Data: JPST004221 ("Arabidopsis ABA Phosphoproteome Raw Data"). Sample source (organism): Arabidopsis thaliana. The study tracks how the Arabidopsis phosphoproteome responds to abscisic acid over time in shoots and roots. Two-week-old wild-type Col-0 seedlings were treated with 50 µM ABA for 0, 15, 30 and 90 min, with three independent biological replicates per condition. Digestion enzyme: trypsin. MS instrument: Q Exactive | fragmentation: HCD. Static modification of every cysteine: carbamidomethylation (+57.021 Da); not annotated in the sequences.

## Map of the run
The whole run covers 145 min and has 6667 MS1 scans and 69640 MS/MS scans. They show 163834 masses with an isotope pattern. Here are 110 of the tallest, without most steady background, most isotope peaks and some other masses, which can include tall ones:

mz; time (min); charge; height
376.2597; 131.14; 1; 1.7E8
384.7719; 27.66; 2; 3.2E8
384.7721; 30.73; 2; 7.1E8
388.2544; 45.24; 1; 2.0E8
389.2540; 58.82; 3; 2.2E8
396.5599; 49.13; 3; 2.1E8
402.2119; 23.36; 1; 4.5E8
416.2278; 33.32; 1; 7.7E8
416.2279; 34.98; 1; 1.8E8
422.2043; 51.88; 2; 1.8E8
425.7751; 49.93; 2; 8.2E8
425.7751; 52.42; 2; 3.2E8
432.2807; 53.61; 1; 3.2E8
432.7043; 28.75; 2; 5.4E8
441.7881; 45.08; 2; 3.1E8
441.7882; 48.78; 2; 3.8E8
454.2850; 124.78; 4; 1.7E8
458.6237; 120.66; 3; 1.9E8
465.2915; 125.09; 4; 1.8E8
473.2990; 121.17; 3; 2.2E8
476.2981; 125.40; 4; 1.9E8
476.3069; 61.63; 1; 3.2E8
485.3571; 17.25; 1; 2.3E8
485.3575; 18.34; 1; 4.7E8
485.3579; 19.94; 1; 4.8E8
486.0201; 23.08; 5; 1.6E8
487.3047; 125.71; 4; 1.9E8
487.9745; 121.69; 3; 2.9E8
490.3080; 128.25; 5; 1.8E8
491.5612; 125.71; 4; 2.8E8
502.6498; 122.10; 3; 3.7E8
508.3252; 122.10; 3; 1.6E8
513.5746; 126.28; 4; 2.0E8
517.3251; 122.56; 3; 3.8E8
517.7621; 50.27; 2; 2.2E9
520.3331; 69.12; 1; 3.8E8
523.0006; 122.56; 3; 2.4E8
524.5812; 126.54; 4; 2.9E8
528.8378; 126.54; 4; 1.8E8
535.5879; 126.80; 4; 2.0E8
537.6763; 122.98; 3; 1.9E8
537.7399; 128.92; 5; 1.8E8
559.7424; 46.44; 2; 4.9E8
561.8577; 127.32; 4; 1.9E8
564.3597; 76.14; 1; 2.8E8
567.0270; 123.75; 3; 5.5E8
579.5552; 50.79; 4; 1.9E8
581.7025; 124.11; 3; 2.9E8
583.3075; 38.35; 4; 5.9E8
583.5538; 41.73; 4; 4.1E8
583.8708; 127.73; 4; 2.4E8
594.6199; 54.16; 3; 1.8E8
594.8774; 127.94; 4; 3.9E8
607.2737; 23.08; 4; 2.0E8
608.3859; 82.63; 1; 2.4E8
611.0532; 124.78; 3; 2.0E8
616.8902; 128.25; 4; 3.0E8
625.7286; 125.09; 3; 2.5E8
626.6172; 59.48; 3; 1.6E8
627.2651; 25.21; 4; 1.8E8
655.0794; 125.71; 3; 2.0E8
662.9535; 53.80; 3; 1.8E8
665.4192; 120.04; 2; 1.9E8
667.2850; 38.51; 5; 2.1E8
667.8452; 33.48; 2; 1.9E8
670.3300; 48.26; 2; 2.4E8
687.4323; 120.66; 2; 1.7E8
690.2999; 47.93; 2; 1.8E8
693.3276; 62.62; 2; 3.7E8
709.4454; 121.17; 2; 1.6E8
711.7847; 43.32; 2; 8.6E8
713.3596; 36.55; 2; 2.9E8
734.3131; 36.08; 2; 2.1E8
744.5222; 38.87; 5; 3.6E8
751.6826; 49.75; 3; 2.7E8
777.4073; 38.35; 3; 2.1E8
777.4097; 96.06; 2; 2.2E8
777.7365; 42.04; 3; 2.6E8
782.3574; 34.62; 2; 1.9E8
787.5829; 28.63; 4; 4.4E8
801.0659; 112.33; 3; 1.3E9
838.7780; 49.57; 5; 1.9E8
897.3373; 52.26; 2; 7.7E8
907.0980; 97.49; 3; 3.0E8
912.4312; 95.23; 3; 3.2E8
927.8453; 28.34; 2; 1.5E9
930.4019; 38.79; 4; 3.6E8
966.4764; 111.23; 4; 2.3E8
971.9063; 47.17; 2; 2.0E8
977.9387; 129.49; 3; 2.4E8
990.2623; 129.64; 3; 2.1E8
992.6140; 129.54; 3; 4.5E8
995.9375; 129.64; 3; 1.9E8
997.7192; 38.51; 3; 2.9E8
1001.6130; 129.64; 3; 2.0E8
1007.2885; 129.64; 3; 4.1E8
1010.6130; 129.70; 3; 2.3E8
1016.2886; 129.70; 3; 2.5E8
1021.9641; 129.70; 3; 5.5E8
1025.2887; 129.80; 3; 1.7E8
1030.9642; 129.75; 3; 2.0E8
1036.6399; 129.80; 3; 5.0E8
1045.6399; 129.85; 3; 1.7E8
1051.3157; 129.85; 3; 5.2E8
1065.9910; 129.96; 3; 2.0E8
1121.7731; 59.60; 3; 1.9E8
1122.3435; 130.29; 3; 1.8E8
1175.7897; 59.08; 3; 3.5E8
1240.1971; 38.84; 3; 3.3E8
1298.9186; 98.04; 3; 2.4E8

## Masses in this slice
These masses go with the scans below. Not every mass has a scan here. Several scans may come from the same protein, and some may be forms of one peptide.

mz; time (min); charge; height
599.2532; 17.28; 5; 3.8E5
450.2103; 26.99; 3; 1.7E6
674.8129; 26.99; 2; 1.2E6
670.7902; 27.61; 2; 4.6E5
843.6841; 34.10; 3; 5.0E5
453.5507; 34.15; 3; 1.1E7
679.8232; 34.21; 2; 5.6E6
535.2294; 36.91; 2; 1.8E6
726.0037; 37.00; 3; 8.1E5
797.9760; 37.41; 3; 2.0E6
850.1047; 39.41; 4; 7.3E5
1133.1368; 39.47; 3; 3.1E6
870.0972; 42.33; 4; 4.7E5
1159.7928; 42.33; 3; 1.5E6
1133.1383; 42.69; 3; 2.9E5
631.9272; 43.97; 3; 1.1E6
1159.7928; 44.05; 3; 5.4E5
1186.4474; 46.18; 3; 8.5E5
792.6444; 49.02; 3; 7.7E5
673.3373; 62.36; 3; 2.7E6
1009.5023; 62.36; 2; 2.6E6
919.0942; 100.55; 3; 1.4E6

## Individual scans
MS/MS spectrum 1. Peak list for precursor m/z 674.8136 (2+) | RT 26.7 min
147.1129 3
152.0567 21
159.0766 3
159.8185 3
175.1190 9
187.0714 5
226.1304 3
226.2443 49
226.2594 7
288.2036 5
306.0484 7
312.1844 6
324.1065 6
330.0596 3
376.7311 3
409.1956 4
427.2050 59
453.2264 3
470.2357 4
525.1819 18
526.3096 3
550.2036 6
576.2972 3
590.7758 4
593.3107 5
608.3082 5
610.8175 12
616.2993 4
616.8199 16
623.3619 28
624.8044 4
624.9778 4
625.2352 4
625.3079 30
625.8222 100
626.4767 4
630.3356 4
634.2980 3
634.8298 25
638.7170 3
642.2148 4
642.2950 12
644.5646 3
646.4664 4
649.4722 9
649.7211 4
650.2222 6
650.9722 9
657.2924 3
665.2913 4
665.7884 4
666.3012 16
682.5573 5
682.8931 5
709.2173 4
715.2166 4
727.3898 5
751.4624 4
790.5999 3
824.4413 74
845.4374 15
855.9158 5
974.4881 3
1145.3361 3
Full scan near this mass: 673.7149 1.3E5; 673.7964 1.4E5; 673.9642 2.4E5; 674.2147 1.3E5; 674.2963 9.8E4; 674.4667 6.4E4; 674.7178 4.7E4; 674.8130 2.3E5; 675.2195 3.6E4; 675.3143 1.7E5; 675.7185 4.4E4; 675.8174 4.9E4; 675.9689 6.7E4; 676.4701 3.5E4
Top hit: NRSS(+79.97)PPPPGGFR (good, 85%) or NRS(+79.97)SPPPPGGFR (speculative, 5%)
Same sequence; the site is what is uncertain.
Protein: hypothetical protein (AT9943_LOCUS21987, A0A7G2FGC5)
Peak assignments (top candidate):
mz,ion
175.1190,y1+
427.2050,b4-H3PO4+
525.1819,b4+
625.8222,precursor-H3PO4++
630.3356,y6+
666.3012,precursor-NH3++
727.3898,y7+
824.4413,y8+

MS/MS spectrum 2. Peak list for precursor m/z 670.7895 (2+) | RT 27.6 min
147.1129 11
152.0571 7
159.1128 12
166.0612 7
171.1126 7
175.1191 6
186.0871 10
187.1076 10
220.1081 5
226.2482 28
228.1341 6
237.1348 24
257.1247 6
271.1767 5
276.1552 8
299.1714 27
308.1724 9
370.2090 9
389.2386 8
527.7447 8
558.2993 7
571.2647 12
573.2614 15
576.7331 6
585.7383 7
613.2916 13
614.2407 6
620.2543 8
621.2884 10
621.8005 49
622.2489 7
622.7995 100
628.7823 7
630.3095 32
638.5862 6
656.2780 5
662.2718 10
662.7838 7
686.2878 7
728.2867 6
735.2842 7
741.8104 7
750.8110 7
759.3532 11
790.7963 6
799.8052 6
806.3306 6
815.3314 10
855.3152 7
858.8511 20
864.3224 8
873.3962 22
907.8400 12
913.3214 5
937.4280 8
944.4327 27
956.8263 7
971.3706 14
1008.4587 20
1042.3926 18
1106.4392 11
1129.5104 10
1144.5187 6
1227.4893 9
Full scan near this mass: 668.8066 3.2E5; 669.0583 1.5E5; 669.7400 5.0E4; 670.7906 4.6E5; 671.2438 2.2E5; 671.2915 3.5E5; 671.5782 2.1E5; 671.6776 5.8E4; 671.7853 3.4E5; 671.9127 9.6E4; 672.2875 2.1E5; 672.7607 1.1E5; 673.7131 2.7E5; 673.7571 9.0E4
Top hit: IGQANEGS(+79.97)DIEK (firm, 99%)
Protein: hypothetical protein (AT9943_LOCUS21987, A0A7G2FGC5)
Peak assignments:
mz,ion
147.1129,y1+
171.1126,b2+
257.1247,GQA internal
271.1767,a3+
276.1552,y2+
299.1714,b3+
370.2090,b4+
389.2386,y3+
576.7331,y10-H2O++
585.7383,y10++
613.2916,b6+
614.2407,y11++
621.8005,precursor-H3PO4++
630.3095,y6-H3PO4+
662.2718,precursor-NH3++
728.2867,y6+
759.3532,y7-H3PO4+
873.3962,y8-H3PO4+
944.4327,y9-H3PO4+
971.3706,y8+
1129.5104,y11-H3PO4+
1227.4893,y11+

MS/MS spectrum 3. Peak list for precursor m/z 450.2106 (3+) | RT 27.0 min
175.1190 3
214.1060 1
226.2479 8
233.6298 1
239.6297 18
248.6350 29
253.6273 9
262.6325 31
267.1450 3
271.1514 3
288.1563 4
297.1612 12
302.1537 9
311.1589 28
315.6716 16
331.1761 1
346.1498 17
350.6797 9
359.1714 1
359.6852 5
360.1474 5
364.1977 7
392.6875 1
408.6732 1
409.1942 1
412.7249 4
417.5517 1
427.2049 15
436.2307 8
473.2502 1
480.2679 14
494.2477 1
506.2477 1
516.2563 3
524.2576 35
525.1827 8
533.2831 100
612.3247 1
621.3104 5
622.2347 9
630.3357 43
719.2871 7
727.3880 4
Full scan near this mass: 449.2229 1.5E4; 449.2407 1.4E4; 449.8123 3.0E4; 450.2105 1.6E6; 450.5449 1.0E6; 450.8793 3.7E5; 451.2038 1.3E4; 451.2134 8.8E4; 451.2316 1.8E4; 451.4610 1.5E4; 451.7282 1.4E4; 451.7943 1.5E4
Same neutral mass as scan 1, in a different charge state and at about the same time. Shared peaks include that scan's b4+, y1+, y6+ and y7+.
Top hit: NRSS(+79.97)PPPPGGFR (tentative, 55%) or NRS(+79.97)SPPPPGGFR (tentative, 45%)
Same sequence; the site is what is uncertain.
Protein: hypothetical protein (AT9943_LOCUS21987, A0A7G2FGC5)
Peak assignments (top candidate):
mz,ion
175.1190,y1+
214.1060,b4-H3PO4++
262.6325,b5-H3PO4++
267.1450,y5++
271.1514,b2+
311.1589,b6-H3PO4++
315.6716,y6++
359.1714,PGGF internal
359.6852,b7-H3PO4++
360.1474,b6++
364.1977,y7++
408.6732,b7++
412.7249,y8++
417.5517,precursor-H3PO4+++
427.2049,b4-H3PO4+
436.2307,y4+
516.2563,y5-NH3+
524.2576,b5-H3PO4+
525.1827,b4+
533.2831,y5+
621.3104,b6-H3PO4+
622.2347,b5+
630.3357,y6+
719.2871,b6+
727.3880,y7+

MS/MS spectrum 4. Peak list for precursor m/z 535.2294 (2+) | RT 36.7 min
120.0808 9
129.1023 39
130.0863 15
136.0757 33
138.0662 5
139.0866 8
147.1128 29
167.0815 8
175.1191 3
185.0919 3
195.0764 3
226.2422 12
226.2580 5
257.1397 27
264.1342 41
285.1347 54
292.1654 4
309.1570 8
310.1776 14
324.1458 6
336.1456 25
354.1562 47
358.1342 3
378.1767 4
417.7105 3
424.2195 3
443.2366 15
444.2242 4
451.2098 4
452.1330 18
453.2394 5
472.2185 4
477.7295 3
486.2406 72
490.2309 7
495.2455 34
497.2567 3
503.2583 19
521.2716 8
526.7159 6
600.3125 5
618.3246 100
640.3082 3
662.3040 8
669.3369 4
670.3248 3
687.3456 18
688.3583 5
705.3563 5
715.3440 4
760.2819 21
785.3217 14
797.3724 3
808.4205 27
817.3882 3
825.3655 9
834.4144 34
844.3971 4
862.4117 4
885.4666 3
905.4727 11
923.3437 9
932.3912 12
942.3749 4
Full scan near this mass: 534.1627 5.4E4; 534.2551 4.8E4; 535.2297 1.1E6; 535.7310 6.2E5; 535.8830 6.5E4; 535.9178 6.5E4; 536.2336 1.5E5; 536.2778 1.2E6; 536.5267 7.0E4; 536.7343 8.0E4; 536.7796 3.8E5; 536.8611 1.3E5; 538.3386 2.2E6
Top hit: HFS(+79.97)PPNYK (firm, 99%)
Protein: hypothetical protein (AT9943_LOCUS21987, A0A7G2FGC5)
Peak assignments:
mz,ion
120.0808,imm(F)
129.1023,y1-H2O+
130.0863,y1-NH3+
136.0757,imm(Y)
147.1128,y1+
257.1397,a2+
285.1347,b2+
292.1654,y2-H2O+
309.1570,PPN internal
310.1776,y2+
354.1562,b3-H3PO4+
417.7105,y7-H3PO4++
424.2195,y3+
451.2098,b4-H3PO4+
452.1330,b3+
472.2185,PPNY internal
486.2406,precursor-H3PO4++
503.2583,y4-H2O+
521.2716,y4+
526.7159,precursor-NH3++
618.3246,y5+
662.3040,b6-H3PO4+
687.3456,y6-H3PO4+
760.2819,b6+
785.3217,y6+
825.3655,b7-H3PO4+
834.4144,y7-H3PO4+
923.3437,b7+
932.3912,y7+

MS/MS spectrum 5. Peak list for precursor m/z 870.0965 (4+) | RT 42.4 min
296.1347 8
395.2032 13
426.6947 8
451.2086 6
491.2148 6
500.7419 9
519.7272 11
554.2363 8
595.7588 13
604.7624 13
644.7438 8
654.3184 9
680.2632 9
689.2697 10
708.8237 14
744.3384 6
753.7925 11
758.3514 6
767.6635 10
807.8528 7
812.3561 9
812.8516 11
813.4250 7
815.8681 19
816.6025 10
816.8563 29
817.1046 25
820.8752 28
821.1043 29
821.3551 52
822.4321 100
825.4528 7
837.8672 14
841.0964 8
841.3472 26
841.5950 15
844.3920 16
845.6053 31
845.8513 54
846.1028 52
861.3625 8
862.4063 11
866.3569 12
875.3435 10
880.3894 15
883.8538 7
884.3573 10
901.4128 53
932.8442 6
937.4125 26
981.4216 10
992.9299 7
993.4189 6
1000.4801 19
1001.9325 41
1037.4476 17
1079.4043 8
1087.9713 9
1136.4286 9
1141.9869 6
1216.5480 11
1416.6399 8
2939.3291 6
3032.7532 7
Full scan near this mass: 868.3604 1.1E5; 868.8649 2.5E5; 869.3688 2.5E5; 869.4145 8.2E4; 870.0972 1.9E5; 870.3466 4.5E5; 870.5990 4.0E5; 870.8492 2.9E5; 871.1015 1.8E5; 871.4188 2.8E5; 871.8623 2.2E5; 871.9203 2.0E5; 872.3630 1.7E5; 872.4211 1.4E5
Top hit: ASHVSTAT(+79.97)DEGS(+79.97)TAENEDVAESEVGGGSSSNHAK (fair, 80%) or ASHVS(+79.97)TATDEGS(+79.97)TAENEDVAESEVGGGSSSNHAK (speculative, 10%)
Same sequence; the site is what is uncertain.
Protein: AFP homolog 2 (AFPH2, Q9SV55)
Peak assignments (top candidate):
mz,ion
296.1347,b3+
395.2032,b4+
426.6947,b9-H3PO4++
451.2086,y10++
491.2148,b10-H3PO4++
500.7419,y11++
519.7272,b11-H3PO4++
654.3184,b7+
689.2697,b14-H3PO4++
708.8237,y15++
753.7925,b15-H3PO4++
758.3514,y16++
815.8681,y17++
844.3920,y9+
845.6053,precursor-H3PO4++++
845.8513,precursor-H3PO4++++ iso1
846.1028,precursor-H3PO4++++ iso2
875.3435,b17-H3PO4++
880.3894,y18++
901.4128,y10+
932.8442,b18-H3PO4++
937.4125,y19++
981.4216,b10-H3PO4+
992.9299,y20-H2O++
993.4189,y20-NH3++
1000.4801,y11+
1001.9325,y20++
1037.4476,y21++
1079.4043,b10+
1087.9713,y22++
1136.4286,b11+
1216.5480,y13+
1416.6399,y15+

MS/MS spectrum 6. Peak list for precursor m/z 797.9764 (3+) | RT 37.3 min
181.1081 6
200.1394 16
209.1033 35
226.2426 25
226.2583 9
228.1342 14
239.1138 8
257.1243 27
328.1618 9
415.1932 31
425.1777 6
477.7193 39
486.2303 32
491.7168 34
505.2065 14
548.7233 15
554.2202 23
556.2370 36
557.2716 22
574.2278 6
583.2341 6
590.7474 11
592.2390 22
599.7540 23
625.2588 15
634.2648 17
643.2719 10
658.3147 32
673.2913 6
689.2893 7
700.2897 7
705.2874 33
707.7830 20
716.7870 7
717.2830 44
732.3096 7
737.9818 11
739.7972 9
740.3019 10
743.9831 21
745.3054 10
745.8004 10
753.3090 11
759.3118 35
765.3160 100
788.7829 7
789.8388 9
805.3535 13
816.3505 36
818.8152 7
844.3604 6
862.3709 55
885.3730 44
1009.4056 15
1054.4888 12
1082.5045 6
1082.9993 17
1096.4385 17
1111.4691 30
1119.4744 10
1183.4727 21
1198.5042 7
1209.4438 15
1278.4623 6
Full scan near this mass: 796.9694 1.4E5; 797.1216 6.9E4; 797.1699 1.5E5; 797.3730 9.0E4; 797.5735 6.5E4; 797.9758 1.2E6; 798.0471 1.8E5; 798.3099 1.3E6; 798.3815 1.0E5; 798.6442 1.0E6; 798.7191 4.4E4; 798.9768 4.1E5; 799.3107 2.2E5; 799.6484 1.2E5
Top hit: HASEEYVS(+79.97)PESSM(+15.99)GM(+15.99)TAASAHT (firm, 99%)
Protein: AFP homolog 2 (AFPH2, Q9SV55)
Peak assignments:
mz,ion
181.1081,a2+
209.1033,b2+
239.1138,y2-H2O+
257.1243,y2+
328.1618,y3+
415.1932,y4+
425.1777,b4+
486.2303,y5+
491.7168,b9-H3PO4++
505.2065,y10++
548.7233,y11++
554.2202,b5+
556.2370,b10-H3PO4++
557.2716,y6+
583.2341,y12-H2O++
592.2390,y12++
599.7540,b11-H3PO4++
643.2719,b12-H3PO4++
658.3147,y7+
673.2913,y14-CH4SO++
689.2893,a6+
705.2874,y14++
716.7870,b13-H3PO4++
717.2830,b6+
739.7972,y15-H3PO4++
740.3019,y15-H3PO4++ iso1
745.3054,b14-H3PO4++
745.8004,b14-H3PO4++ iso1
765.3160,precursor-H3PO4+++
788.7829,y15++
805.3535,y8+
816.3505,b7+
818.8152,b15-H3PO4++
844.3604,y9-H2O+
862.3709,y9+
885.3730,b8-H3PO4+
1009.4056,y10+
1096.4385,y11+
1111.4691,b10-H3PO4+
1119.4744,y12-CH4SO+
1183.4727,y12+
1198.5042,b11-H3PO4+
1209.4438,b10+
1278.4623,b11-H2O+

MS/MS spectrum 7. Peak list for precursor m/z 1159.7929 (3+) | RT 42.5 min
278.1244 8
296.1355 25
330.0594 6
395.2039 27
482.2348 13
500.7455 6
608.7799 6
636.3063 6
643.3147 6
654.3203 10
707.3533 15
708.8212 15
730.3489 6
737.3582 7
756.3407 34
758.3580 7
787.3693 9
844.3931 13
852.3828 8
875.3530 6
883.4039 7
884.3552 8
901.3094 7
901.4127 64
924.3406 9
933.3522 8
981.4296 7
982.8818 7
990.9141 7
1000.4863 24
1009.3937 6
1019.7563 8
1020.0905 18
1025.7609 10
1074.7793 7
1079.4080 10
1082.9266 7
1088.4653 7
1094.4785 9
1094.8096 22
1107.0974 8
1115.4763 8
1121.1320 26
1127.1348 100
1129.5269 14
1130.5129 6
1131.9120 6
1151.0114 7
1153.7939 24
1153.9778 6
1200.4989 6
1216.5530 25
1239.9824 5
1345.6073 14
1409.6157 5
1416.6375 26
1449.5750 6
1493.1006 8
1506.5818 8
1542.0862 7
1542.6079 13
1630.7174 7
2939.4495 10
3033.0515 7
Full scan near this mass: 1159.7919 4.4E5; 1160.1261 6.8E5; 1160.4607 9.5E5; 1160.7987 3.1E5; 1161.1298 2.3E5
Top hit: ASHVSTAT(+79.97)DEGS(+79.97)TAENEDVAESEVGGGSSSNHAK (fair, 65%) or ASHVSTAT(+79.97)DEGST(+79.97)AENEDVAESEVGGGSSSNHAK (speculative, 30%)
Same sequence; the site is what is uncertain.
Protein: AFP homolog 2 (AFPH2, Q9SV55)
Peak assignments (top candidate):
mz,ion
278.1244,b3-H2O+
296.1355,b3+
395.2039,b4+
482.2348,b5+
500.7455,y11++
608.7799,y13++
636.3063,b7-H2O+
643.3147,y6+
654.3203,b7+
708.8212,y15++
730.3489,y7+
737.3582,b8-H3PO4+
758.3580,y16++
787.3693,y8+
844.3931,y9+
852.3828,b9-H3PO4+
883.4039,y10-H2O+
901.4127,y10+
981.4296,b10-H3PO4+
1000.4863,y11+
1079.4080,b10+
1107.0974,y32+++
1127.1348,precursor-H3PO4+++
1129.5269,y12+
1151.0114,y24-H3PO4++
1153.7939,precursor-H2O+++
1216.5530,y13+
1239.9824,b24-H3PO4++
1345.6073,y14+
1416.6375,y15+
1449.5750,y29-H3PO4++
1493.1006,y30-H3PO4++
1506.5818,b15-H3PO4+
1542.0862,y30++
1630.7174,y17+

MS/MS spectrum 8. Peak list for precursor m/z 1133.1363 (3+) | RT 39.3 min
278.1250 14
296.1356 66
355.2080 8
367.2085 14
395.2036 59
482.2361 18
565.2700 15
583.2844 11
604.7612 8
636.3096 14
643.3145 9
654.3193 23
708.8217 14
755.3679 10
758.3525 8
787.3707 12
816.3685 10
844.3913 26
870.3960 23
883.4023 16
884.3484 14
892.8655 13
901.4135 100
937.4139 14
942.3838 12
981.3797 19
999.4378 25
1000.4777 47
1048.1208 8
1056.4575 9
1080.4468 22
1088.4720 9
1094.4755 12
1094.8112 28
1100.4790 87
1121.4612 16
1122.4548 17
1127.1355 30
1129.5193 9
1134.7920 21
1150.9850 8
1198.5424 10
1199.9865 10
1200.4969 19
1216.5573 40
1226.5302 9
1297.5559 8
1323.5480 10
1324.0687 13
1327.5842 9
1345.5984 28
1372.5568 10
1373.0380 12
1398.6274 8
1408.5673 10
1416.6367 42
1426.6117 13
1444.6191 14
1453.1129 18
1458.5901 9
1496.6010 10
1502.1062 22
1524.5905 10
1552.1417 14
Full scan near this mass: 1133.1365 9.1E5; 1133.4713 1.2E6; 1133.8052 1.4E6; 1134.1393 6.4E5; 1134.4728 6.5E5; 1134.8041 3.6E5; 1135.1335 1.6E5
Top hit: ASHVSTATDEGS(+79.97)TAENEDVAESEVGGGSSSNHAK (fair, 65%) or ASHVSTATDEGST(+79.97)AENEDVAESEVGGGSSSNHAK (speculative, 35%)
Same sequence; the site is what is uncertain.
Protein: AFP homolog 2 (AFPH2, Q9SV55)
Peak assignments (top candidate):
mz,ion
278.1250,b3-H2O+
296.1356,b3+
355.2080,y3+
367.2085,a4+
395.2036,b4+
482.2361,b5+
565.2700,y12++
583.2844,b6+
636.3096,b7-H2O+
643.3145,y6+
654.3193,b7+
708.8217,y15++
755.3679,b8+
758.3525,y16++
787.3707,y8+
844.3913,y9+
870.3960,b9+
883.4023,y10-H2O+
892.8655,b18-H3PO4++
901.4135,y10+
937.4139,y19++
999.4378,b10+
1000.4777,y11+
1056.4575,b11+
1080.4468,y32+++
1100.4790,precursor-H3PO4+++
1127.1355,precursor-H2O+++
1129.5193,y12+
1198.5424,y13-H2O+
1199.9865,y24++
1200.4969,y24++ iso1
1216.5573,y13+
1226.5302,b13-H3PO4+
1297.5559,b14-H3PO4+
1323.5480,y27-H3PO4++
1327.5842,y14-H2O+
1345.5984,y14+
1372.5568,y27++
1398.6274,y15-H2O+
1416.6367,y15+
1426.6117,b15-H3PO4+
1453.1129,y30-H3PO4++
1458.5901,y29++
1496.6010,a15+
1502.1062,y30++
1524.5905,b15+

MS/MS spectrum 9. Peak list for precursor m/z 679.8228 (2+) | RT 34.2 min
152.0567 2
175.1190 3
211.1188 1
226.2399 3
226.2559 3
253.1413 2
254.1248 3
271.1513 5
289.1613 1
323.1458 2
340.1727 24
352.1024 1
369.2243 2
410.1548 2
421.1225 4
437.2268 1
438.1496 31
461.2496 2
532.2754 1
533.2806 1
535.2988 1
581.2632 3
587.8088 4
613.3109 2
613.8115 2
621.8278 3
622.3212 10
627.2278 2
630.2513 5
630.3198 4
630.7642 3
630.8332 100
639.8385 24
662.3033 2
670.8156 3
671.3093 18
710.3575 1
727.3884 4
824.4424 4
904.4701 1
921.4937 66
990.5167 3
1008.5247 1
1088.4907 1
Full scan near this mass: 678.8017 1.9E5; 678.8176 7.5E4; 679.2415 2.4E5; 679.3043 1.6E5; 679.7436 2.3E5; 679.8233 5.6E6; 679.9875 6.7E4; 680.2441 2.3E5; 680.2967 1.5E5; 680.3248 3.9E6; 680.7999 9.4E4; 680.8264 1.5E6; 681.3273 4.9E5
Top hit: NRS(+79.97)PPPPPGGFR (firm, 99%)
Protein: a variant or close relative of hypothetical protein (AT9943_LOCUS21987, A0A7G2FGC5)
Peak assignments:
mz,ion
175.1190,y1+
253.1413,b2-H2O+
254.1248,b2-NH3+
271.1513,b2+
340.1727,b3-H3PO4+
410.1548,a3+
421.1225,b3-NH3+
437.2268,b4-H3PO4+
438.1496,b3+
461.2496,y9++
533.2806,y5+
613.3109,y6-NH3+
630.8332,precursor-H3PO4++
670.8156,precursor-H2O++
671.3093,precursor-NH3++
710.3575,y7-NH3+
727.3884,y7+
824.4424,y8+
904.4701,y9-NH3+
921.4937,y9+
990.5167,y10-H3PO4+
1088.4907,y10+

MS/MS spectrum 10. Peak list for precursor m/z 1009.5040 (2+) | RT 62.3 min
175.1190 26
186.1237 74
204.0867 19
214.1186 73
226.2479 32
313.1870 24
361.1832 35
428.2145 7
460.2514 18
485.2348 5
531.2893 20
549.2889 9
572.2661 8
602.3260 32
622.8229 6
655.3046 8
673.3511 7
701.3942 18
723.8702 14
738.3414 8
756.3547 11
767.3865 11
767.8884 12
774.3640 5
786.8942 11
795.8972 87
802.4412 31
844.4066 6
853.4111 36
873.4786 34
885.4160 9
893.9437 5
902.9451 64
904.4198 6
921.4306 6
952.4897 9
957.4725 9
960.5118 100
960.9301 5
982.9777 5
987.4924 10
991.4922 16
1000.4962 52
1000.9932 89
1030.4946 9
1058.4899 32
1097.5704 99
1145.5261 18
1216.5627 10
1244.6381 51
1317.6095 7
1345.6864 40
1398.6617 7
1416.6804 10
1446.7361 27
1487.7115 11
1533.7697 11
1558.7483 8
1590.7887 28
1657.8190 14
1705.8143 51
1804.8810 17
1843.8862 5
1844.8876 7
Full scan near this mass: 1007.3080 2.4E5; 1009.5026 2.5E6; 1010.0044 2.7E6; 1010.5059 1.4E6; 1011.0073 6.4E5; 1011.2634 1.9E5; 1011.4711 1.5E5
Top hit: NVVDGSTTFHSATVAAVGER (firm, 99%)
Protein: Pectinesterase/pectinesterase inhibitor 3 (PME3, O49006) (or a close relative)
Peak assignments:
mz,ion
175.1190,y1+
186.1237,a2+
214.1186,b2+
313.1870,b3+
361.1832,y3+
428.2145,b4+
460.2514,y4+
485.2348,b5+
531.2893,y5+
549.2889,y11++
572.2661,b6+
602.3260,y6+
622.8229,y12++
655.3046,b7-H2O+
673.3511,y13++
701.3942,y7+
723.8702,y14++
756.3547,b8-H2O+
767.3865,y15++
767.8884,y15++ iso1
774.3640,b8+
786.8942,y16-H2O++
795.8972,y16++
802.4412,y8+
844.4066,y17-H2O++
853.4111,y17++
873.4786,y9+
893.9437,y18-H2O++
902.9451,y18++
921.4306,b9+
960.5118,y10+
1000.4962,precursor-H2O++
1000.9932,precursor-NH3++
1030.4946,a10+
1058.4899,b10+
1097.5704,y11+
1145.5261,b11+
1216.5627,b12+
1244.6381,y12+
1317.6095,b13+
1345.6864,y13+
1398.6617,b14-H2O+
1416.6804,b14+
1446.7361,y14+
1487.7115,b15+
1533.7697,y15+
1558.7483,b16+
1590.7887,y16+
1657.8190,b17+
1705.8143,y17+
1804.8810,y18+
1843.8862,b19+
1844.8876,b19+ iso1

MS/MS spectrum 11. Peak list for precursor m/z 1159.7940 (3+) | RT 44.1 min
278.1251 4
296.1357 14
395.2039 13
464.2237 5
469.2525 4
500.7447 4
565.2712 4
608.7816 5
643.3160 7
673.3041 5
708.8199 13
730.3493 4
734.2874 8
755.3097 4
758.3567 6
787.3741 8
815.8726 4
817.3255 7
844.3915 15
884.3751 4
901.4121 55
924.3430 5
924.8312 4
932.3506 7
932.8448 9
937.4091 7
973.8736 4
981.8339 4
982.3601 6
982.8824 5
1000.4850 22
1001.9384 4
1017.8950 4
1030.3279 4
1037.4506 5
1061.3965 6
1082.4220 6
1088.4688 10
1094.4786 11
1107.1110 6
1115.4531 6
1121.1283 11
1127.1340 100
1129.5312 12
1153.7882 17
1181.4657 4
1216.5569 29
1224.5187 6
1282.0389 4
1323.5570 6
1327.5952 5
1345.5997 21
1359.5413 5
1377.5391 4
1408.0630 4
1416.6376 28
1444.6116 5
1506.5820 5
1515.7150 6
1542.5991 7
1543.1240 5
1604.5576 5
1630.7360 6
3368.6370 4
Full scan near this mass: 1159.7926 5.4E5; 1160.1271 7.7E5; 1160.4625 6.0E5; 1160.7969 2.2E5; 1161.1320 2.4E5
Top hit: ASHVS(+79.97)TAT(+79.97)DEGSTAENEDVAESEVGGGSSSNHAK (good, 90%) or ASHVST(+79.97)AT(+79.97)DEGSTAENEDVAESEVGGGSSSNHAK (speculative, 10%)
Same sequence; the site is what is uncertain.
Protein: AFP homolog 2 (AFPH2, Q9SV55)
Peak assignments (top candidate):
mz,ion
278.1251,b3-H2O+
296.1357,b3+
395.2039,b4+
464.2237,b5-H3PO4+
469.2525,y4+
500.7447,y11++
565.2712,y12++
608.7816,y13++
643.3160,y6+
673.3041,y14++
708.8199,y15++
730.3493,y7+
734.2874,b7+
758.3567,y16++
787.3741,y8+
815.8726,y17++
817.3255,b8-H3PO4+
844.3915,y9+
901.4121,y10+
932.3506,b9-H3PO4+
932.8448,b18-H3PO4++
937.4091,y19++
981.8339,b18++
1000.4850,y11+
1001.9384,y20++
1017.8950,b20-H3PO4++
1030.3279,b9+
1037.4506,y21++
1061.3965,b10-H3PO4+
1082.4220,b21-H3PO4++
1107.1110,y32+++
1127.1340,precursor-H3PO4+++
1129.5312,y12+
1153.7882,precursor-H2O+++
1216.5569,y13+
1224.5187,y25++
1282.0389,y26++
1323.5570,y27-H3PO4++
1327.5952,y14-H2O+
1345.5997,y14+
1377.5391,b14-H3PO4+
1408.0630,y28++
1416.6376,y15+
1506.5820,b15-H3PO4+
1515.7150,y16+
1604.5576,b15+
1630.7360,y17+

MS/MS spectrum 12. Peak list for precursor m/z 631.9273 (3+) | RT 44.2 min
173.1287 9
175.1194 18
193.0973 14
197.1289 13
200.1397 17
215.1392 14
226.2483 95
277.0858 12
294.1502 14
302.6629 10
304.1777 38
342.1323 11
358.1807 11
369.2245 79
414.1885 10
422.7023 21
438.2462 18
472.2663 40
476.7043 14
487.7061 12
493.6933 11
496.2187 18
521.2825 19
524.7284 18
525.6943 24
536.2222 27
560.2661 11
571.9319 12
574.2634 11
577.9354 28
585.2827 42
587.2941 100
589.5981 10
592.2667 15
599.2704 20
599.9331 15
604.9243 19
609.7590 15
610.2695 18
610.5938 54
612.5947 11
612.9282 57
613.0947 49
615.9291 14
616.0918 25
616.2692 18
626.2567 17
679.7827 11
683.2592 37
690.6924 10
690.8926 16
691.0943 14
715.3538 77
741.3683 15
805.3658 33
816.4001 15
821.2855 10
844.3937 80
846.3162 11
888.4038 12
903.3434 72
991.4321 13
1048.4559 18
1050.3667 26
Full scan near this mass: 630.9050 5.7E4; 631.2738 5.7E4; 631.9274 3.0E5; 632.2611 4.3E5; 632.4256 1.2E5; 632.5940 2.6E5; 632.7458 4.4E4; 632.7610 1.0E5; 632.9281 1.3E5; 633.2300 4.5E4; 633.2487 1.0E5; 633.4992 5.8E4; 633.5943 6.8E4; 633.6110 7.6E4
Top hit: RFPADQEM(+15.99)GYM(+15.99)S(+79.97)PPR (firm, 99%)
Protein: hypothetical protein (AT9943_LOCUS21987, A0A7G2FGC5)
Peak assignments:
mz,ion
175.1194,y1+
277.0858,EM(+15.99) internal
294.1502,b5++
304.1777,b2+
342.1323,y5++
358.1807,b6++
369.2245,y3+
414.1885,b7-NH3++
422.7023,b7++
438.2462,y4-H3PO4+
472.2663,b4+
476.7043,y8-H3PO4++
487.7061,b8-NH3++
493.6933,y8-CH4SO++
496.2187,b8++
524.7284,b9++
525.6943,y8++
536.2222,y4+
585.2827,y5-H3PO4+
587.2941,b5+
599.2704,precursor-H3PO4+++
610.5938,precursor-CH4SO+++
626.2567,precursor-NH3+++
679.7827,b11++
683.2592,y5+
715.3538,b6+
805.3658,y7-H3PO4+
816.4001,a7+
844.3937,b7+
846.3162,y6+
903.3434,y7+
991.4321,b8+
1048.4559,b9+
1050.3667,y8+

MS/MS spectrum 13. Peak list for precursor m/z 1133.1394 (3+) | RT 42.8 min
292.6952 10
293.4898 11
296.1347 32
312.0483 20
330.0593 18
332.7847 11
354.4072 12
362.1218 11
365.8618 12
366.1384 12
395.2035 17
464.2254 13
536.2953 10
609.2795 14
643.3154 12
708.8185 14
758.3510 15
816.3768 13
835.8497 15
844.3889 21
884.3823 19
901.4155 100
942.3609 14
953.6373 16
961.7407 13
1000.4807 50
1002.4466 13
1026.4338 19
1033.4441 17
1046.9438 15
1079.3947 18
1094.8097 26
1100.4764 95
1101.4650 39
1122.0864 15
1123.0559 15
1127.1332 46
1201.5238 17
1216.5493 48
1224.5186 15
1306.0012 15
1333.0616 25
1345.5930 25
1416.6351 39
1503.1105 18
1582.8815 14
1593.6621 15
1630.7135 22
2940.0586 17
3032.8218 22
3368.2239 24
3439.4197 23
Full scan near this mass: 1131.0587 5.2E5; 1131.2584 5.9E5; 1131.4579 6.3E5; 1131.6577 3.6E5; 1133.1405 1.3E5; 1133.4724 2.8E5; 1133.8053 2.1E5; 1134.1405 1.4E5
Compared with scan 11, this peptide measures about 79.96 Da lighter. Shared peaks include scan 11's y11+, y13+, y14+, y15+, y15++, y16++, y17+ and y25++.
Top hit: ASHVS(+79.97)TATDEGSTAENEDVAESEVGGGSSSNHAK (fair, 65%) or ASHVST(+79.97)ATDEGSTAENEDVAESEVGGGSSSNHAK (speculative, 15%) or ASHVSTAT(+79.97)DEGSTAENEDVAESEVGGGSSSNHAK (speculative, 10%)
Same sequence; the site is what is uncertain.
Protein: AFP homolog 2 (AFPH2, Q9SV55)
Peak assignments (top candidate):
mz,ion
296.1347,b3+
395.2035,b4+
464.2254,b5-H3PO4+
643.3154,y6+
708.8185,y15++
758.3510,y16++
844.3889,y9+
884.3823,y10-NH3+
901.4155,y10+
1000.4807,y11+
1079.3947,b10+
1100.4764,precursor-H3PO4+++
1127.1332,precursor-H2O+++
1216.5493,y13+
1224.5186,y25++
1306.0012,b26++
1345.5930,y14+
1416.6351,y15+
1630.7135,y17+

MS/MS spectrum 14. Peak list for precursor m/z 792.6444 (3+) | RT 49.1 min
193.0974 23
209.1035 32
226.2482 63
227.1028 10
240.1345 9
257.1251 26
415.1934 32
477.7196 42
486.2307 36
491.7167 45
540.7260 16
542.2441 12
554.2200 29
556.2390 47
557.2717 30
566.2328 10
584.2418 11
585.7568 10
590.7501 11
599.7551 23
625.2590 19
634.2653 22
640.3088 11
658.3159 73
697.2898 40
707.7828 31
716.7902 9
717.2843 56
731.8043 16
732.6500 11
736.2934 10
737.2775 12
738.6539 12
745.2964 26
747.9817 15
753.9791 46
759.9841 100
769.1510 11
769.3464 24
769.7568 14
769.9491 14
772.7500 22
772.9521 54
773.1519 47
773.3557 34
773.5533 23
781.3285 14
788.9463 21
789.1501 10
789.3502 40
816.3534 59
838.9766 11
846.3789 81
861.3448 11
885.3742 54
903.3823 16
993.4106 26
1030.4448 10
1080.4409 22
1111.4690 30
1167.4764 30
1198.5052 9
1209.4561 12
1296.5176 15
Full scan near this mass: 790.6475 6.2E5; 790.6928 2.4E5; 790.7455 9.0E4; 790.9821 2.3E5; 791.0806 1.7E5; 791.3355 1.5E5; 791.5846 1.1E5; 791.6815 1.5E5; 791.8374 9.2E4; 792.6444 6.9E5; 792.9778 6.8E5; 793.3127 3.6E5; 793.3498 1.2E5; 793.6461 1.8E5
Relative to scan 6, the neutral mass is about 16.00 Da lighter. Shared peaks include scan 6's b6+, b7+, b10+, y2+, y4+, y5+, y6+ and y7+. Moved by the same mass, divided by the ion's charge: scan 6's y8+ to 789.3502, y9+ to 846.3789, y10+ to 993.4106, y11+ to 1080.4409, y11++ to 540.7260.
Top hit: HASEEYVS(+79.97)PESSM(+15.99)GMTAASAHT (firm, 99%)
Protein: AFP homolog 2 (AFPH2, Q9SV55)
Peak assignments:
mz,ion
209.1035,b2+
227.1028,PE internal
257.1251,y2+
415.1934,y4+
486.2307,y5+
491.7167,b9-H3PO4++
540.7260,y11++
554.2200,b5+
556.2390,b10-H3PO4++
557.2717,y6+
584.2418,y12++
599.7551,b11-H3PO4++
640.3088,y7-H2O+
658.3159,y7+
697.2898,y14++
716.7902,b13-H3PO4++
717.2843,b6+
731.8043,y15-H3PO4++
745.2964,b14-H3PO4++
759.9841,precursor-H3PO4+++
781.3285,y16-H3PO4++
789.3502,y8+
816.3534,b7+
846.3789,y9+
861.3448,b16-H3PO4++
885.3742,b8-H3PO4+
993.4106,y10+
1080.4409,y11+
1111.4690,b10-H3PO4+
1167.4764,y12+
1198.5052,b11-H3PO4+
1209.4561,b10+
1296.5176,y13+

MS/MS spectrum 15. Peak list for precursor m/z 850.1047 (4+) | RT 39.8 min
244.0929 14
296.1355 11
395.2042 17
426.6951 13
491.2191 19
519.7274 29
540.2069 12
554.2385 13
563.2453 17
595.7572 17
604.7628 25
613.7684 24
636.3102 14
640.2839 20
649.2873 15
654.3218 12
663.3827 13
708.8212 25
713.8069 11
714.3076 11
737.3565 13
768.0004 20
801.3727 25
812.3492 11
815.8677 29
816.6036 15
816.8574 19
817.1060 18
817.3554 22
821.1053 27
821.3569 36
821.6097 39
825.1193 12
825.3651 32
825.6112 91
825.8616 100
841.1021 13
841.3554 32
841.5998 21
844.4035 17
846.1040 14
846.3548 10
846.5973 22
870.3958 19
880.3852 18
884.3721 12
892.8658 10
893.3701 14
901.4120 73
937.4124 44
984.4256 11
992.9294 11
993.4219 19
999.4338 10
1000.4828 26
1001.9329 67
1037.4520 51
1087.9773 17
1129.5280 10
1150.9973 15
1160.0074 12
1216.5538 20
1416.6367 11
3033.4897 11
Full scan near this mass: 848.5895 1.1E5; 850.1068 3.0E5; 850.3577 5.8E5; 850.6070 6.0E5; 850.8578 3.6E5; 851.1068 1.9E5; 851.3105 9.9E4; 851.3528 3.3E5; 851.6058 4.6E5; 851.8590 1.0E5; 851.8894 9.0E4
Against scan 11, the neutral mass is about 79.97 Da lighter. Shared peaks include that scan's y12+, y13+, y15+, y15++, y17++, y19++, y20++ and y21++. Shifted by that mass: scan 11's b7+ to 654.3218.
Top hit: ASHVSTATDEGS(+79.97)TAENEDVAESEVGGGSSSNHAK (tentative, 55%) or ASHVSTAT(+79.97)DEGSTAENEDVAESEVGGGSSSNHAK (speculative, 30%) or ASHVS(+79.97)TATDEGSTAENEDVAESEVGGGSSSNHAK (speculative, 10%)
Same sequence; the site is what is uncertain.
Protein: AFP homolog 2 (AFPH2, Q9SV55)
Peak assignments (top candidate):
mz,ion
244.0929,EN internal
296.1355,b3+
395.2042,b4+
426.6951,b9-H2O++
491.2191,b10-H2O++
519.7274,b11-H2O++
563.2453,b12-H3PO4++
613.7684,b13-H3PO4++
636.3102,b7-H2O+
649.2873,b14-H3PO4++
654.3218,b7+
708.8212,y15++
713.8069,b15-H3PO4++
714.3076,b15-H3PO4++ iso1
737.3565,b8-H2O+
815.8677,y17++
825.6112,precursor-H3PO4++++
825.8616,precursor-H3PO4++++ iso1
870.3958,b9+
880.3852,y18++
892.8658,b18-H3PO4++
893.3701,b18-H3PO4++ iso1
901.4120,y10+
937.4124,y19++
992.9294,y20-H2O++
993.4219,y20-NH3++
999.4338,b10+
1000.4828,y11+
1001.9329,y20++
1037.4520,y21++
1087.9773,y22++
1129.5280,y12+
1150.9973,y24-H3PO4++
1216.5538,y13+
1416.6367,y15+

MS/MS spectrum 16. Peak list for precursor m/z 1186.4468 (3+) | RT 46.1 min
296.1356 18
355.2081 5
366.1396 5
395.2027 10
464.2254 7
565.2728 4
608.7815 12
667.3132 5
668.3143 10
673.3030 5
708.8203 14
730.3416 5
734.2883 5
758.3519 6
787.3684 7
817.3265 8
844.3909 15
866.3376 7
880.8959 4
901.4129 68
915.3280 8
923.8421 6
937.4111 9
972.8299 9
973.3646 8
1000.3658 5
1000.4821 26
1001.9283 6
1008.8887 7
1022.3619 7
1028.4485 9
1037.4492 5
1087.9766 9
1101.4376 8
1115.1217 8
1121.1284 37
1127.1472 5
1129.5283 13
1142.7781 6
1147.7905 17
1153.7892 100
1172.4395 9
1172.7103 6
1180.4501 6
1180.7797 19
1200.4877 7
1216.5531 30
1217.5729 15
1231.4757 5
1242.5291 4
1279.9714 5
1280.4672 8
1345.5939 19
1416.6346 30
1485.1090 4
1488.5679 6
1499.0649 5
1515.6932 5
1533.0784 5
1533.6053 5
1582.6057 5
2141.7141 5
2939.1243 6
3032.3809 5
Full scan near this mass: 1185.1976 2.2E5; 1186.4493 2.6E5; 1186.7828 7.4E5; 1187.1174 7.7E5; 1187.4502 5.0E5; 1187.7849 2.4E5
Relative to scan 11, this peptide measures about 79.96 Da heavier. Recurring here: scan 11's y14++, y15+, y15++, y16+, y16++, y19++, y20++ and y21++.
Top hit: ASHVS(+79.97)TAT(+79.97)DEGS(+79.97)TAENEDVAESEVGGGSSSNHAK (fair, 75%) or ASHVST(+79.97)AT(+79.97)DEGS(+79.97)TAENEDVAESEVGGGSSSNHAK (speculative, 10%) or ASHVS(+79.97)T(+79.97)ATDEGS(+79.97)TAENEDVAESEVGGGSSSNHAK (speculative, 5%)
Same sequence; the site is what is uncertain.
Protein: AFP homolog 2 (AFPH2, Q9SV55)
Peak assignments (top candidate):
mz,ion
296.1356,b3+
355.2081,y3+
395.2027,b4+
464.2254,b5-H3PO4+
608.7815,y13++
673.3030,y14++
708.8203,y15++
730.3416,y7+
734.2883,b7+
758.3519,y16++
787.3684,y8+
817.3265,b8-H3PO4+
844.3909,y9+
901.4129,y10+
937.4111,y19++
972.8299,b18-H3PO4++
1000.4821,y11+
1001.9283,y20++
1022.3619,b19-H3PO4++
1028.4485,y21-H2O++
1037.4492,y21++
1087.9766,y22++
1129.5283,y12+
1153.7892,precursor-H3PO4+++
1180.4501,precursor-H2O+++
1180.7797,precursor-NH3+++
1216.5531,y13+
1279.9714,b24-H3PO4++
1280.4672,b24-H3PO4++ iso1
1345.5939,y14+
1416.6346,y15+
1515.6932,y16+
1533.0784,y30-H3PO4++
1582.6057,y31-H3PO4++
2141.7141,b19+

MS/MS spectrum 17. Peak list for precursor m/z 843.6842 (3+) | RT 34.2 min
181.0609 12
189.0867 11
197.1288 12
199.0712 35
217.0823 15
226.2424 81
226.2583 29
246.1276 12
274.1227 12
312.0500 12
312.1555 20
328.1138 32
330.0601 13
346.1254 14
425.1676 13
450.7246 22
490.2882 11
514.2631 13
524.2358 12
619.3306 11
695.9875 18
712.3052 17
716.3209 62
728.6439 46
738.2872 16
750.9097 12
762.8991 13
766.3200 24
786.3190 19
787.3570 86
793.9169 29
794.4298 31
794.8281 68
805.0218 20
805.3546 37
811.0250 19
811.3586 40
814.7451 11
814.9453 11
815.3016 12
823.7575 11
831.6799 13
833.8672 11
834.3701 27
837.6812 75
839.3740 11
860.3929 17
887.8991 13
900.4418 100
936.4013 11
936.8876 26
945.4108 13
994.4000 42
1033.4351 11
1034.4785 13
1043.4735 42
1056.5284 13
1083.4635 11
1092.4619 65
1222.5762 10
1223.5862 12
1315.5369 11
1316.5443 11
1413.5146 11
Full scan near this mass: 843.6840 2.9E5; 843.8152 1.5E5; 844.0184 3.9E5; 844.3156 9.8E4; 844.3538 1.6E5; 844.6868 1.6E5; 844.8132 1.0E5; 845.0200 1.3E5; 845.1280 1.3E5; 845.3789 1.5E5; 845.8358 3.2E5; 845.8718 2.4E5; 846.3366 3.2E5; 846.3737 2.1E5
Top hit: ESEPVDGS(+79.97)KDSM(+15.99)DGVIASDEHTK (tentative, 50%) or ESEPVDGSKDS(+79.97)M(+15.99)DGVIASDEHTK (tentative, 40%)
Same sequence; the site is what is uncertain.
Protein: hypothetical protein (AT9943_LOCUS21987, A0A7G2FGC5)
Peak assignments (top candidate):
mz,ion
189.0867,a2+
197.1288,PV internal
199.0712,b2-H2O+
217.0823,b2+
312.1555,PVD internal
328.1138,b3-H2O+
346.1254,b3+
425.1676,b4-H2O+
450.7246,y8++
514.2631,y4+
524.2358,b5-H2O+
716.3209,y6+
728.6439,y20+++
766.3200,b15-H3PO4++
787.3570,y7+
811.0250,precursor-H3PO4+++
811.3586,precursor-H3PO4+++ iso1
815.3016,b15++
837.6812,precursor-H2O+++
887.8991,y17-H3PO4++
900.4418,y8+
936.8876,y17++
945.4108,y18-H3PO4++
994.4000,y18++
1043.4735,y20-H3PO4++
1056.5284,y10+
1083.4635,y20-H2O++
1092.4619,y20++

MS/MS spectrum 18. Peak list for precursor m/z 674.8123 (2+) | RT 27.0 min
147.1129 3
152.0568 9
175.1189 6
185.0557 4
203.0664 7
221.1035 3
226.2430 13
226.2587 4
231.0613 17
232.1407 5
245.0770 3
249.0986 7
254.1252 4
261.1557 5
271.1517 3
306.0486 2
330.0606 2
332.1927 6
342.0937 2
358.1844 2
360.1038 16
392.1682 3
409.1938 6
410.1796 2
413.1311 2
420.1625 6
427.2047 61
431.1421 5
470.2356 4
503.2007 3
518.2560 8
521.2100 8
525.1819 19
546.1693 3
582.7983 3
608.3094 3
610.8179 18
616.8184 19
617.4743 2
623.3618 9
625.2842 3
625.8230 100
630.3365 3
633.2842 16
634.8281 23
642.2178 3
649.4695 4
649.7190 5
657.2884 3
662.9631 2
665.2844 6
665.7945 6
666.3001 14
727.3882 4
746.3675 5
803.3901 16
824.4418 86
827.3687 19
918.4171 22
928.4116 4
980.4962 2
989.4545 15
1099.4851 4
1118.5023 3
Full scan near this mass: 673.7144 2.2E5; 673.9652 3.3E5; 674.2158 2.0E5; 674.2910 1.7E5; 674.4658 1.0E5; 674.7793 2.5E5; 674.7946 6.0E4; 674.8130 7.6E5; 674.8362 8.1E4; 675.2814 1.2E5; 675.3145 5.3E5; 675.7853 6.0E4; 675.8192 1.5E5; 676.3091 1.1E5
Same precursor as scan 1 and at about the same time. The peaks in common include scan 1's b4+, y1+, y6+, y7+ and y8+.
Top hit: NRSS(+79.97)PPPPGGFR (firm, 98%)
Protein: hypothetical protein (AT9943_LOCUS21987, A0A7G2FGC5)
Peak assignments:
mz,ion
175.1189,y1+
254.1252,b2-NH3+
271.1517,b2+
358.1844,b3+
427.2047,b4-H3PO4+
525.1819,b4+
625.8230,precursor-H3PO4++
630.3365,y6+
666.3001,precursor-NH3++
727.3882,y7+
824.4418,y8+
980.4962,y10-H3PO4+

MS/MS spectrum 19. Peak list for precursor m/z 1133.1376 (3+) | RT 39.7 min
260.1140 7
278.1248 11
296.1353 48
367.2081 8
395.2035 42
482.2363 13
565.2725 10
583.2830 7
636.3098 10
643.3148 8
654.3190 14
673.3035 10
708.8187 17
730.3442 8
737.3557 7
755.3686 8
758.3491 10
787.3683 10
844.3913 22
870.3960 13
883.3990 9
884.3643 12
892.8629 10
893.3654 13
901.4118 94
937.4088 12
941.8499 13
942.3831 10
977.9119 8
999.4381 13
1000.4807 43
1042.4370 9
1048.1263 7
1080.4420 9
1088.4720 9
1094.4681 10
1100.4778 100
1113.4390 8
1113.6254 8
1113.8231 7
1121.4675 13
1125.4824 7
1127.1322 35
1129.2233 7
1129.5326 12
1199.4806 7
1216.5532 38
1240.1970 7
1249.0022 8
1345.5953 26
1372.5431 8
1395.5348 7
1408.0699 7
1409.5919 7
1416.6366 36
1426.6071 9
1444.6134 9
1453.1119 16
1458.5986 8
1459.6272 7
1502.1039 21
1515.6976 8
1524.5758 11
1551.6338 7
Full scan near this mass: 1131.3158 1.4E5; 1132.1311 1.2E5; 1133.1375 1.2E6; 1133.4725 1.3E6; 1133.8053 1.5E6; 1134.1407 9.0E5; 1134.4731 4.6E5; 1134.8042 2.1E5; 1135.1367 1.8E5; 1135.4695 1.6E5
Relative to scan 11, the neutral mass is about 79.97 Da lighter. Recurring here: scan 11's y14+, y14++, y15+, y15++, y16+, y16++, y19++ and y28++. Shifted by that mass, divided by the ion's charge: that scan's b7+ to 654.3190, b15+ to 1524.5758, b18++ to 941.8499, y32+++ to 1080.4420.
Top hit: ASHVSTATDEGS(+79.97)TAENEDVAESEVGGGSSSNHAK (fair, 80%) or ASHVSTATDEGST(+79.97)AENEDVAESEVGGGSSSNHAK (speculative, 20%)
Same sequence; the site is what is uncertain.
Protein: AFP homolog 2 (AFPH2, Q9SV55)
Peak assignments (top candidate):
mz,ion
278.1248,b3-H2O+
296.1353,b3+
367.2081,a4+
395.2035,b4+
482.2363,b5+
583.2830,b6+
636.3098,b7-H2O+
643.3148,y6+
654.3190,b7+
673.3035,y14++
708.8187,y15++
730.3442,y7+
737.3557,b8-H2O+
755.3686,b8+
758.3491,y16++
787.3683,y8+
844.3913,y9+
870.3960,b9+
883.3990,y10-H2O+
892.8629,b18-H3PO4++
893.3654,b18-H3PO4++ iso1
901.4118,y10+
937.4088,y19++
941.8499,b18++
977.9119,b20-H3PO4++
999.4381,b10+
1000.4807,y11+
1042.4370,b21-H3PO4++
1080.4420,y32+++
1100.4778,precursor-H3PO4+++
1125.4824,b12-H3PO4+
1127.1322,precursor-H2O+++
1129.5326,y12+
1216.5532,y13+
1249.0022,b24++
1345.5953,y14+
1372.5431,y27++
1395.5348,b14+
1408.0699,y28++
1409.5919,y29-H3PO4++
1416.6366,y15+
1426.6071,b15-H3PO4+
1453.1119,y30-H3PO4++
1458.5986,y29++
1502.1039,y30++
1515.6976,y16+
1524.5758,b15+
1551.6338,y31++

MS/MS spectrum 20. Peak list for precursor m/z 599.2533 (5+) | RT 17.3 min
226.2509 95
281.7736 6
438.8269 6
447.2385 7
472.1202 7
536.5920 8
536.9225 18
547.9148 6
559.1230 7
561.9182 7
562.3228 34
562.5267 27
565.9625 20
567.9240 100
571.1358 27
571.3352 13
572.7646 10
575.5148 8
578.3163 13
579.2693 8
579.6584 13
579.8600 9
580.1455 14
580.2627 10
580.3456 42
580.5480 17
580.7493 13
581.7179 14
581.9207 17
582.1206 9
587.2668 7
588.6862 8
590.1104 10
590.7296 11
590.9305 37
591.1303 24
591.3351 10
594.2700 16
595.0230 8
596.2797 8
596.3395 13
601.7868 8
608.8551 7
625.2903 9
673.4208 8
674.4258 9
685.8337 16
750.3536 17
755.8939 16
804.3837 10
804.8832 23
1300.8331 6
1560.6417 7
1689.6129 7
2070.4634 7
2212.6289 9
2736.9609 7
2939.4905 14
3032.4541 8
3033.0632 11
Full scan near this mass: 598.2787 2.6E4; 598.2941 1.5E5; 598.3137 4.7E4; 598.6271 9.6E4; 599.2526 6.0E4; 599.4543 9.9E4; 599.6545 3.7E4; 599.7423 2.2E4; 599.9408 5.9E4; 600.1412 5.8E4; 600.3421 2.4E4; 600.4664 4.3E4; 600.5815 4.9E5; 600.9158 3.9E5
Top hit: no peptide assigned

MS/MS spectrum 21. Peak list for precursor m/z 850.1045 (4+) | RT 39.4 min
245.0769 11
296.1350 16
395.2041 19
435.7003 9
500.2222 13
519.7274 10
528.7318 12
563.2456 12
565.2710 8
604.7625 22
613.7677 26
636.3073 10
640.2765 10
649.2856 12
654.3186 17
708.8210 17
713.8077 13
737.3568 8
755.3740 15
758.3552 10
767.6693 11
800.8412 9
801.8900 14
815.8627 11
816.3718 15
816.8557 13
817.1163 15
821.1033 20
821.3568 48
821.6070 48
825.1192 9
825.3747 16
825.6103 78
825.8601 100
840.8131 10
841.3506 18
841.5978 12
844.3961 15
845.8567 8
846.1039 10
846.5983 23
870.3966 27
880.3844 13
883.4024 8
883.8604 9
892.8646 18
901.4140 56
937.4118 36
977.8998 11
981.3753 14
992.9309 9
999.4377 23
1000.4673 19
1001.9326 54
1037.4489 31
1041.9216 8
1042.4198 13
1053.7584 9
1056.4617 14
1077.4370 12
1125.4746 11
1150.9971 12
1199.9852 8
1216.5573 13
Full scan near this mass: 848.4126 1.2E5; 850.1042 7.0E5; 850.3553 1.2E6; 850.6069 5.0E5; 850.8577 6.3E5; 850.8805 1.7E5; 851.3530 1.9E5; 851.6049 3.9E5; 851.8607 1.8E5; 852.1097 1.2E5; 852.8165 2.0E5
Relative to scan 11, the neutral mass is about 79.97 Da lighter. Shared peaks include scan 11's y12++, y13+, y15++, y16++, y17++, y19++, y20++ and y21++. Moved by the same mass: that scan's b7+ to 654.3186.
Top hit: ASHVSTATDEGS(+79.97)TAENEDVAESEVGGGSSSNHAK (good, 90%) or ASHVSTATDEGST(+79.97)AENEDVAESEVGGGSSSNHAK (speculative, 5%)
Same sequence; the site is what is uncertain.
Protein: AFP homolog 2 (AFPH2, Q9SV55)
Peak assignments (top candidate):
mz,ion
245.0769,DE internal
296.1350,b3+
395.2041,b4+
435.7003,b9++
500.2222,b10++
519.7274,b11-H2O++
528.7318,b11++
563.2456,b12-H3PO4++
565.2710,y12++
613.7677,b13-H3PO4++
636.3073,b7-H2O+
649.2856,b14-H3PO4++
654.3186,b7+
708.8210,y15++
713.8077,b15-H3PO4++
737.3568,b8-H2O+
755.3740,b8+
758.3552,y16++
815.8627,y17++
816.3718,y17++ iso1
825.6103,precursor-H3PO4++++
825.8601,precursor-H3PO4++++ iso1
844.3961,y9+
845.8567,precursor-NH3++++
846.1039,precursor-NH3++++ iso1
870.3966,b9+
880.3844,y18++
883.4024,y10-H2O+
892.8646,b18-H3PO4++
901.4140,y10+
937.4118,y19++
992.9309,y20-H2O++
999.4377,b10+
1000.4673,y11+
1001.9326,y20++
1037.4489,y21++
1056.4617,b11+
1125.4746,b12-H3PO4+
1150.9971,y24-H3PO4++
1199.9852,y24++
1216.5573,y13+

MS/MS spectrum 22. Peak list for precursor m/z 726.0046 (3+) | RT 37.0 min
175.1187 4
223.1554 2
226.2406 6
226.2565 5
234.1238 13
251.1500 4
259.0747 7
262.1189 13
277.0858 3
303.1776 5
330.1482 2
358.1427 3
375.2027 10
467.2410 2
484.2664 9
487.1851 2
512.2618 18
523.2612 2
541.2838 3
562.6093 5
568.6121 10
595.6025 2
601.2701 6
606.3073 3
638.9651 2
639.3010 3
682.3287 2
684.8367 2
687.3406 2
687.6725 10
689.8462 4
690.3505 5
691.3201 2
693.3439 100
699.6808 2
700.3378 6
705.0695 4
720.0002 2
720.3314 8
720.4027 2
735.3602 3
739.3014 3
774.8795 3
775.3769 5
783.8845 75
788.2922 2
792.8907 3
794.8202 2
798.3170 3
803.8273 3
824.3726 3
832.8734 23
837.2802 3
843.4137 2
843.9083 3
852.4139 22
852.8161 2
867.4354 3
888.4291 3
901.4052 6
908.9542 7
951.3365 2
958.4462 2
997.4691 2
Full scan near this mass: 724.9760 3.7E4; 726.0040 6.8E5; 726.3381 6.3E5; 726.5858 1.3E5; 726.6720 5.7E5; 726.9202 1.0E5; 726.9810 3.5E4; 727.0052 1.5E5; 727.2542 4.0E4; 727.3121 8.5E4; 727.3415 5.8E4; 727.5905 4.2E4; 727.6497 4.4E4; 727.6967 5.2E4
Top hit: NFLHPTSQRPAEPSSGS(+79.97)QR (tentative, 40%) or NFLHPTSQRPAEPSS(+79.97)GSQR (speculative, 30%) or NFLHPTSQRPAEPS(+79.97)SGSQR (speculative, 25%)
Same sequence; the site is what is uncertain.
Protein: AFP homolog 2 (AFPH2, Q9SV55)
Peak assignments (top candidate):
mz,ion
175.1187,y1+
223.1554,LH-CO internal
234.1238,a2+
251.1500,LH internal
262.1189,b2+
303.1776,y2+
375.2027,b3+
484.2664,a4+
512.2618,b4+
541.2838,b9++
601.2701,y16+++
638.9651,y17+++
639.3010,y17+++ iso1
684.8367,y13-H3PO4++
689.8462,b12++
690.3505,b12++ iso1
693.3439,precursor-H3PO4+++
700.3378,y7-H3PO4+
720.0002,precursor-H2O+++
720.3314,precursor-NH3+++
735.3602,y14-H3PO4++
783.8845,y15-H3PO4++
798.3170,y7+
832.8734,y15++
852.4139,y16-H3PO4++
888.4291,b17-H3PO4++
901.4052,y16++
908.9542,y17-H3PO4++
997.4691,y10-H3PO4+

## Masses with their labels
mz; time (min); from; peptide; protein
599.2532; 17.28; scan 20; unknown; -
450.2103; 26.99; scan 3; NRSS(+79.97)PPPPGGFR (site uncertain); hypothetical protein (A0A7G2FGC5)
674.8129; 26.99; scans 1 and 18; NRSS(+79.97)PPPPGGFR; hypothetical protein (A0A7G2FGC5)
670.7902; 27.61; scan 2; IGQANEGS(+79.97)DIEK; hypothetical protein (A0A7G2FGC5)
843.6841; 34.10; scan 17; ESEPVDGS(+79.97)KDSM(+15.99)DGVIASDEHTK (site uncertain); hypothetical protein (A0A7G2FGC5)
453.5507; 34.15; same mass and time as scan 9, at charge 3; NRS(+79.97)PPPPPGGFR; a variant or close relative of hypothetical protein (A0A7G2FGC5)
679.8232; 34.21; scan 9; NRS(+79.97)PPPPPGGFR; a variant or close relative of hypothetical protein (A0A7G2FGC5)
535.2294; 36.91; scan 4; HFS(+79.97)PPNYK; hypothetical protein (A0A7G2FGC5)
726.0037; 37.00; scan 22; NFLHPTSQRPAEPSSGS(+79.97)QR (site uncertain); AFPH2
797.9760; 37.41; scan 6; HASEEYVS(+79.97)PESSM(+15.99)GM(+15.99)TAASAHT; AFPH2
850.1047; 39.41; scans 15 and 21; ASHVSTATDEGS(+79.97)TAENEDVAESEVGGGSSSNHAK (site uncertain); AFPH2
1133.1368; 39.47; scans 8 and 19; ASHVSTATDEGS(+79.97)TAENEDVAESEVGGGSSSNHAK (site uncertain); AFPH2
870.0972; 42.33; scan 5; ASHVSTAT(+79.97)DEGS(+79.97)TAENEDVAESEVGGGSSSNHAK (site uncertain); AFPH2
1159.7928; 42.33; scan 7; ASHVSTAT(+79.97)DEGS(+79.97)TAENEDVAESEVGGGSSSNHAK (site uncertain); AFPH2
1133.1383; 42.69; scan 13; ASHVS(+79.97)TATDEGSTAENEDVAESEVGGGSSSNHAK (site uncertain); AFPH2
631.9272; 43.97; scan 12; RFPADQEM(+15.99)GYM(+15.99)S(+79.97)PPR; hypothetical protein (A0A7G2FGC5)
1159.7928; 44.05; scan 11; ASHVS(+79.97)TAT(+79.97)DEGSTAENEDVAESEVGGGSSSNHAK (site uncertain); AFPH2
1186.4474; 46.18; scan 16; ASHVS(+79.97)TAT(+79.97)DEGS(+79.97)TAENEDVAESEVGGGSSSNHAK (site uncertain); AFPH2
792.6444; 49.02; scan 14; HASEEYVS(+79.97)PESSM(+15.99)GMTAASAHT; AFPH2
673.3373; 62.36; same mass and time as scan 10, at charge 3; NVVDGSTTFHSATVAAVGER; PME3 (or a close relative)
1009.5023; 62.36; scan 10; NVVDGSTTFHSATVAAVGER; PME3 (or a close relative)
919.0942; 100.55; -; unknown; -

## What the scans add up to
- Scans 1, 2, 3, 4, 9, 12, 17 and 18: 6 peptides of hypothetical protein (AT9943_LOCUS21987, A0A7G2FGC5) or of its close relatives.
- Scans 5, 6, 7, 8, 11, 13, 14, 15, 16, 19, 21 and 22: 3 peptides of AFP homolog 2 (AFPH2, Q9SV55). These scans cover residues 54-72, 145-178 and 404-425 of its 425 residues.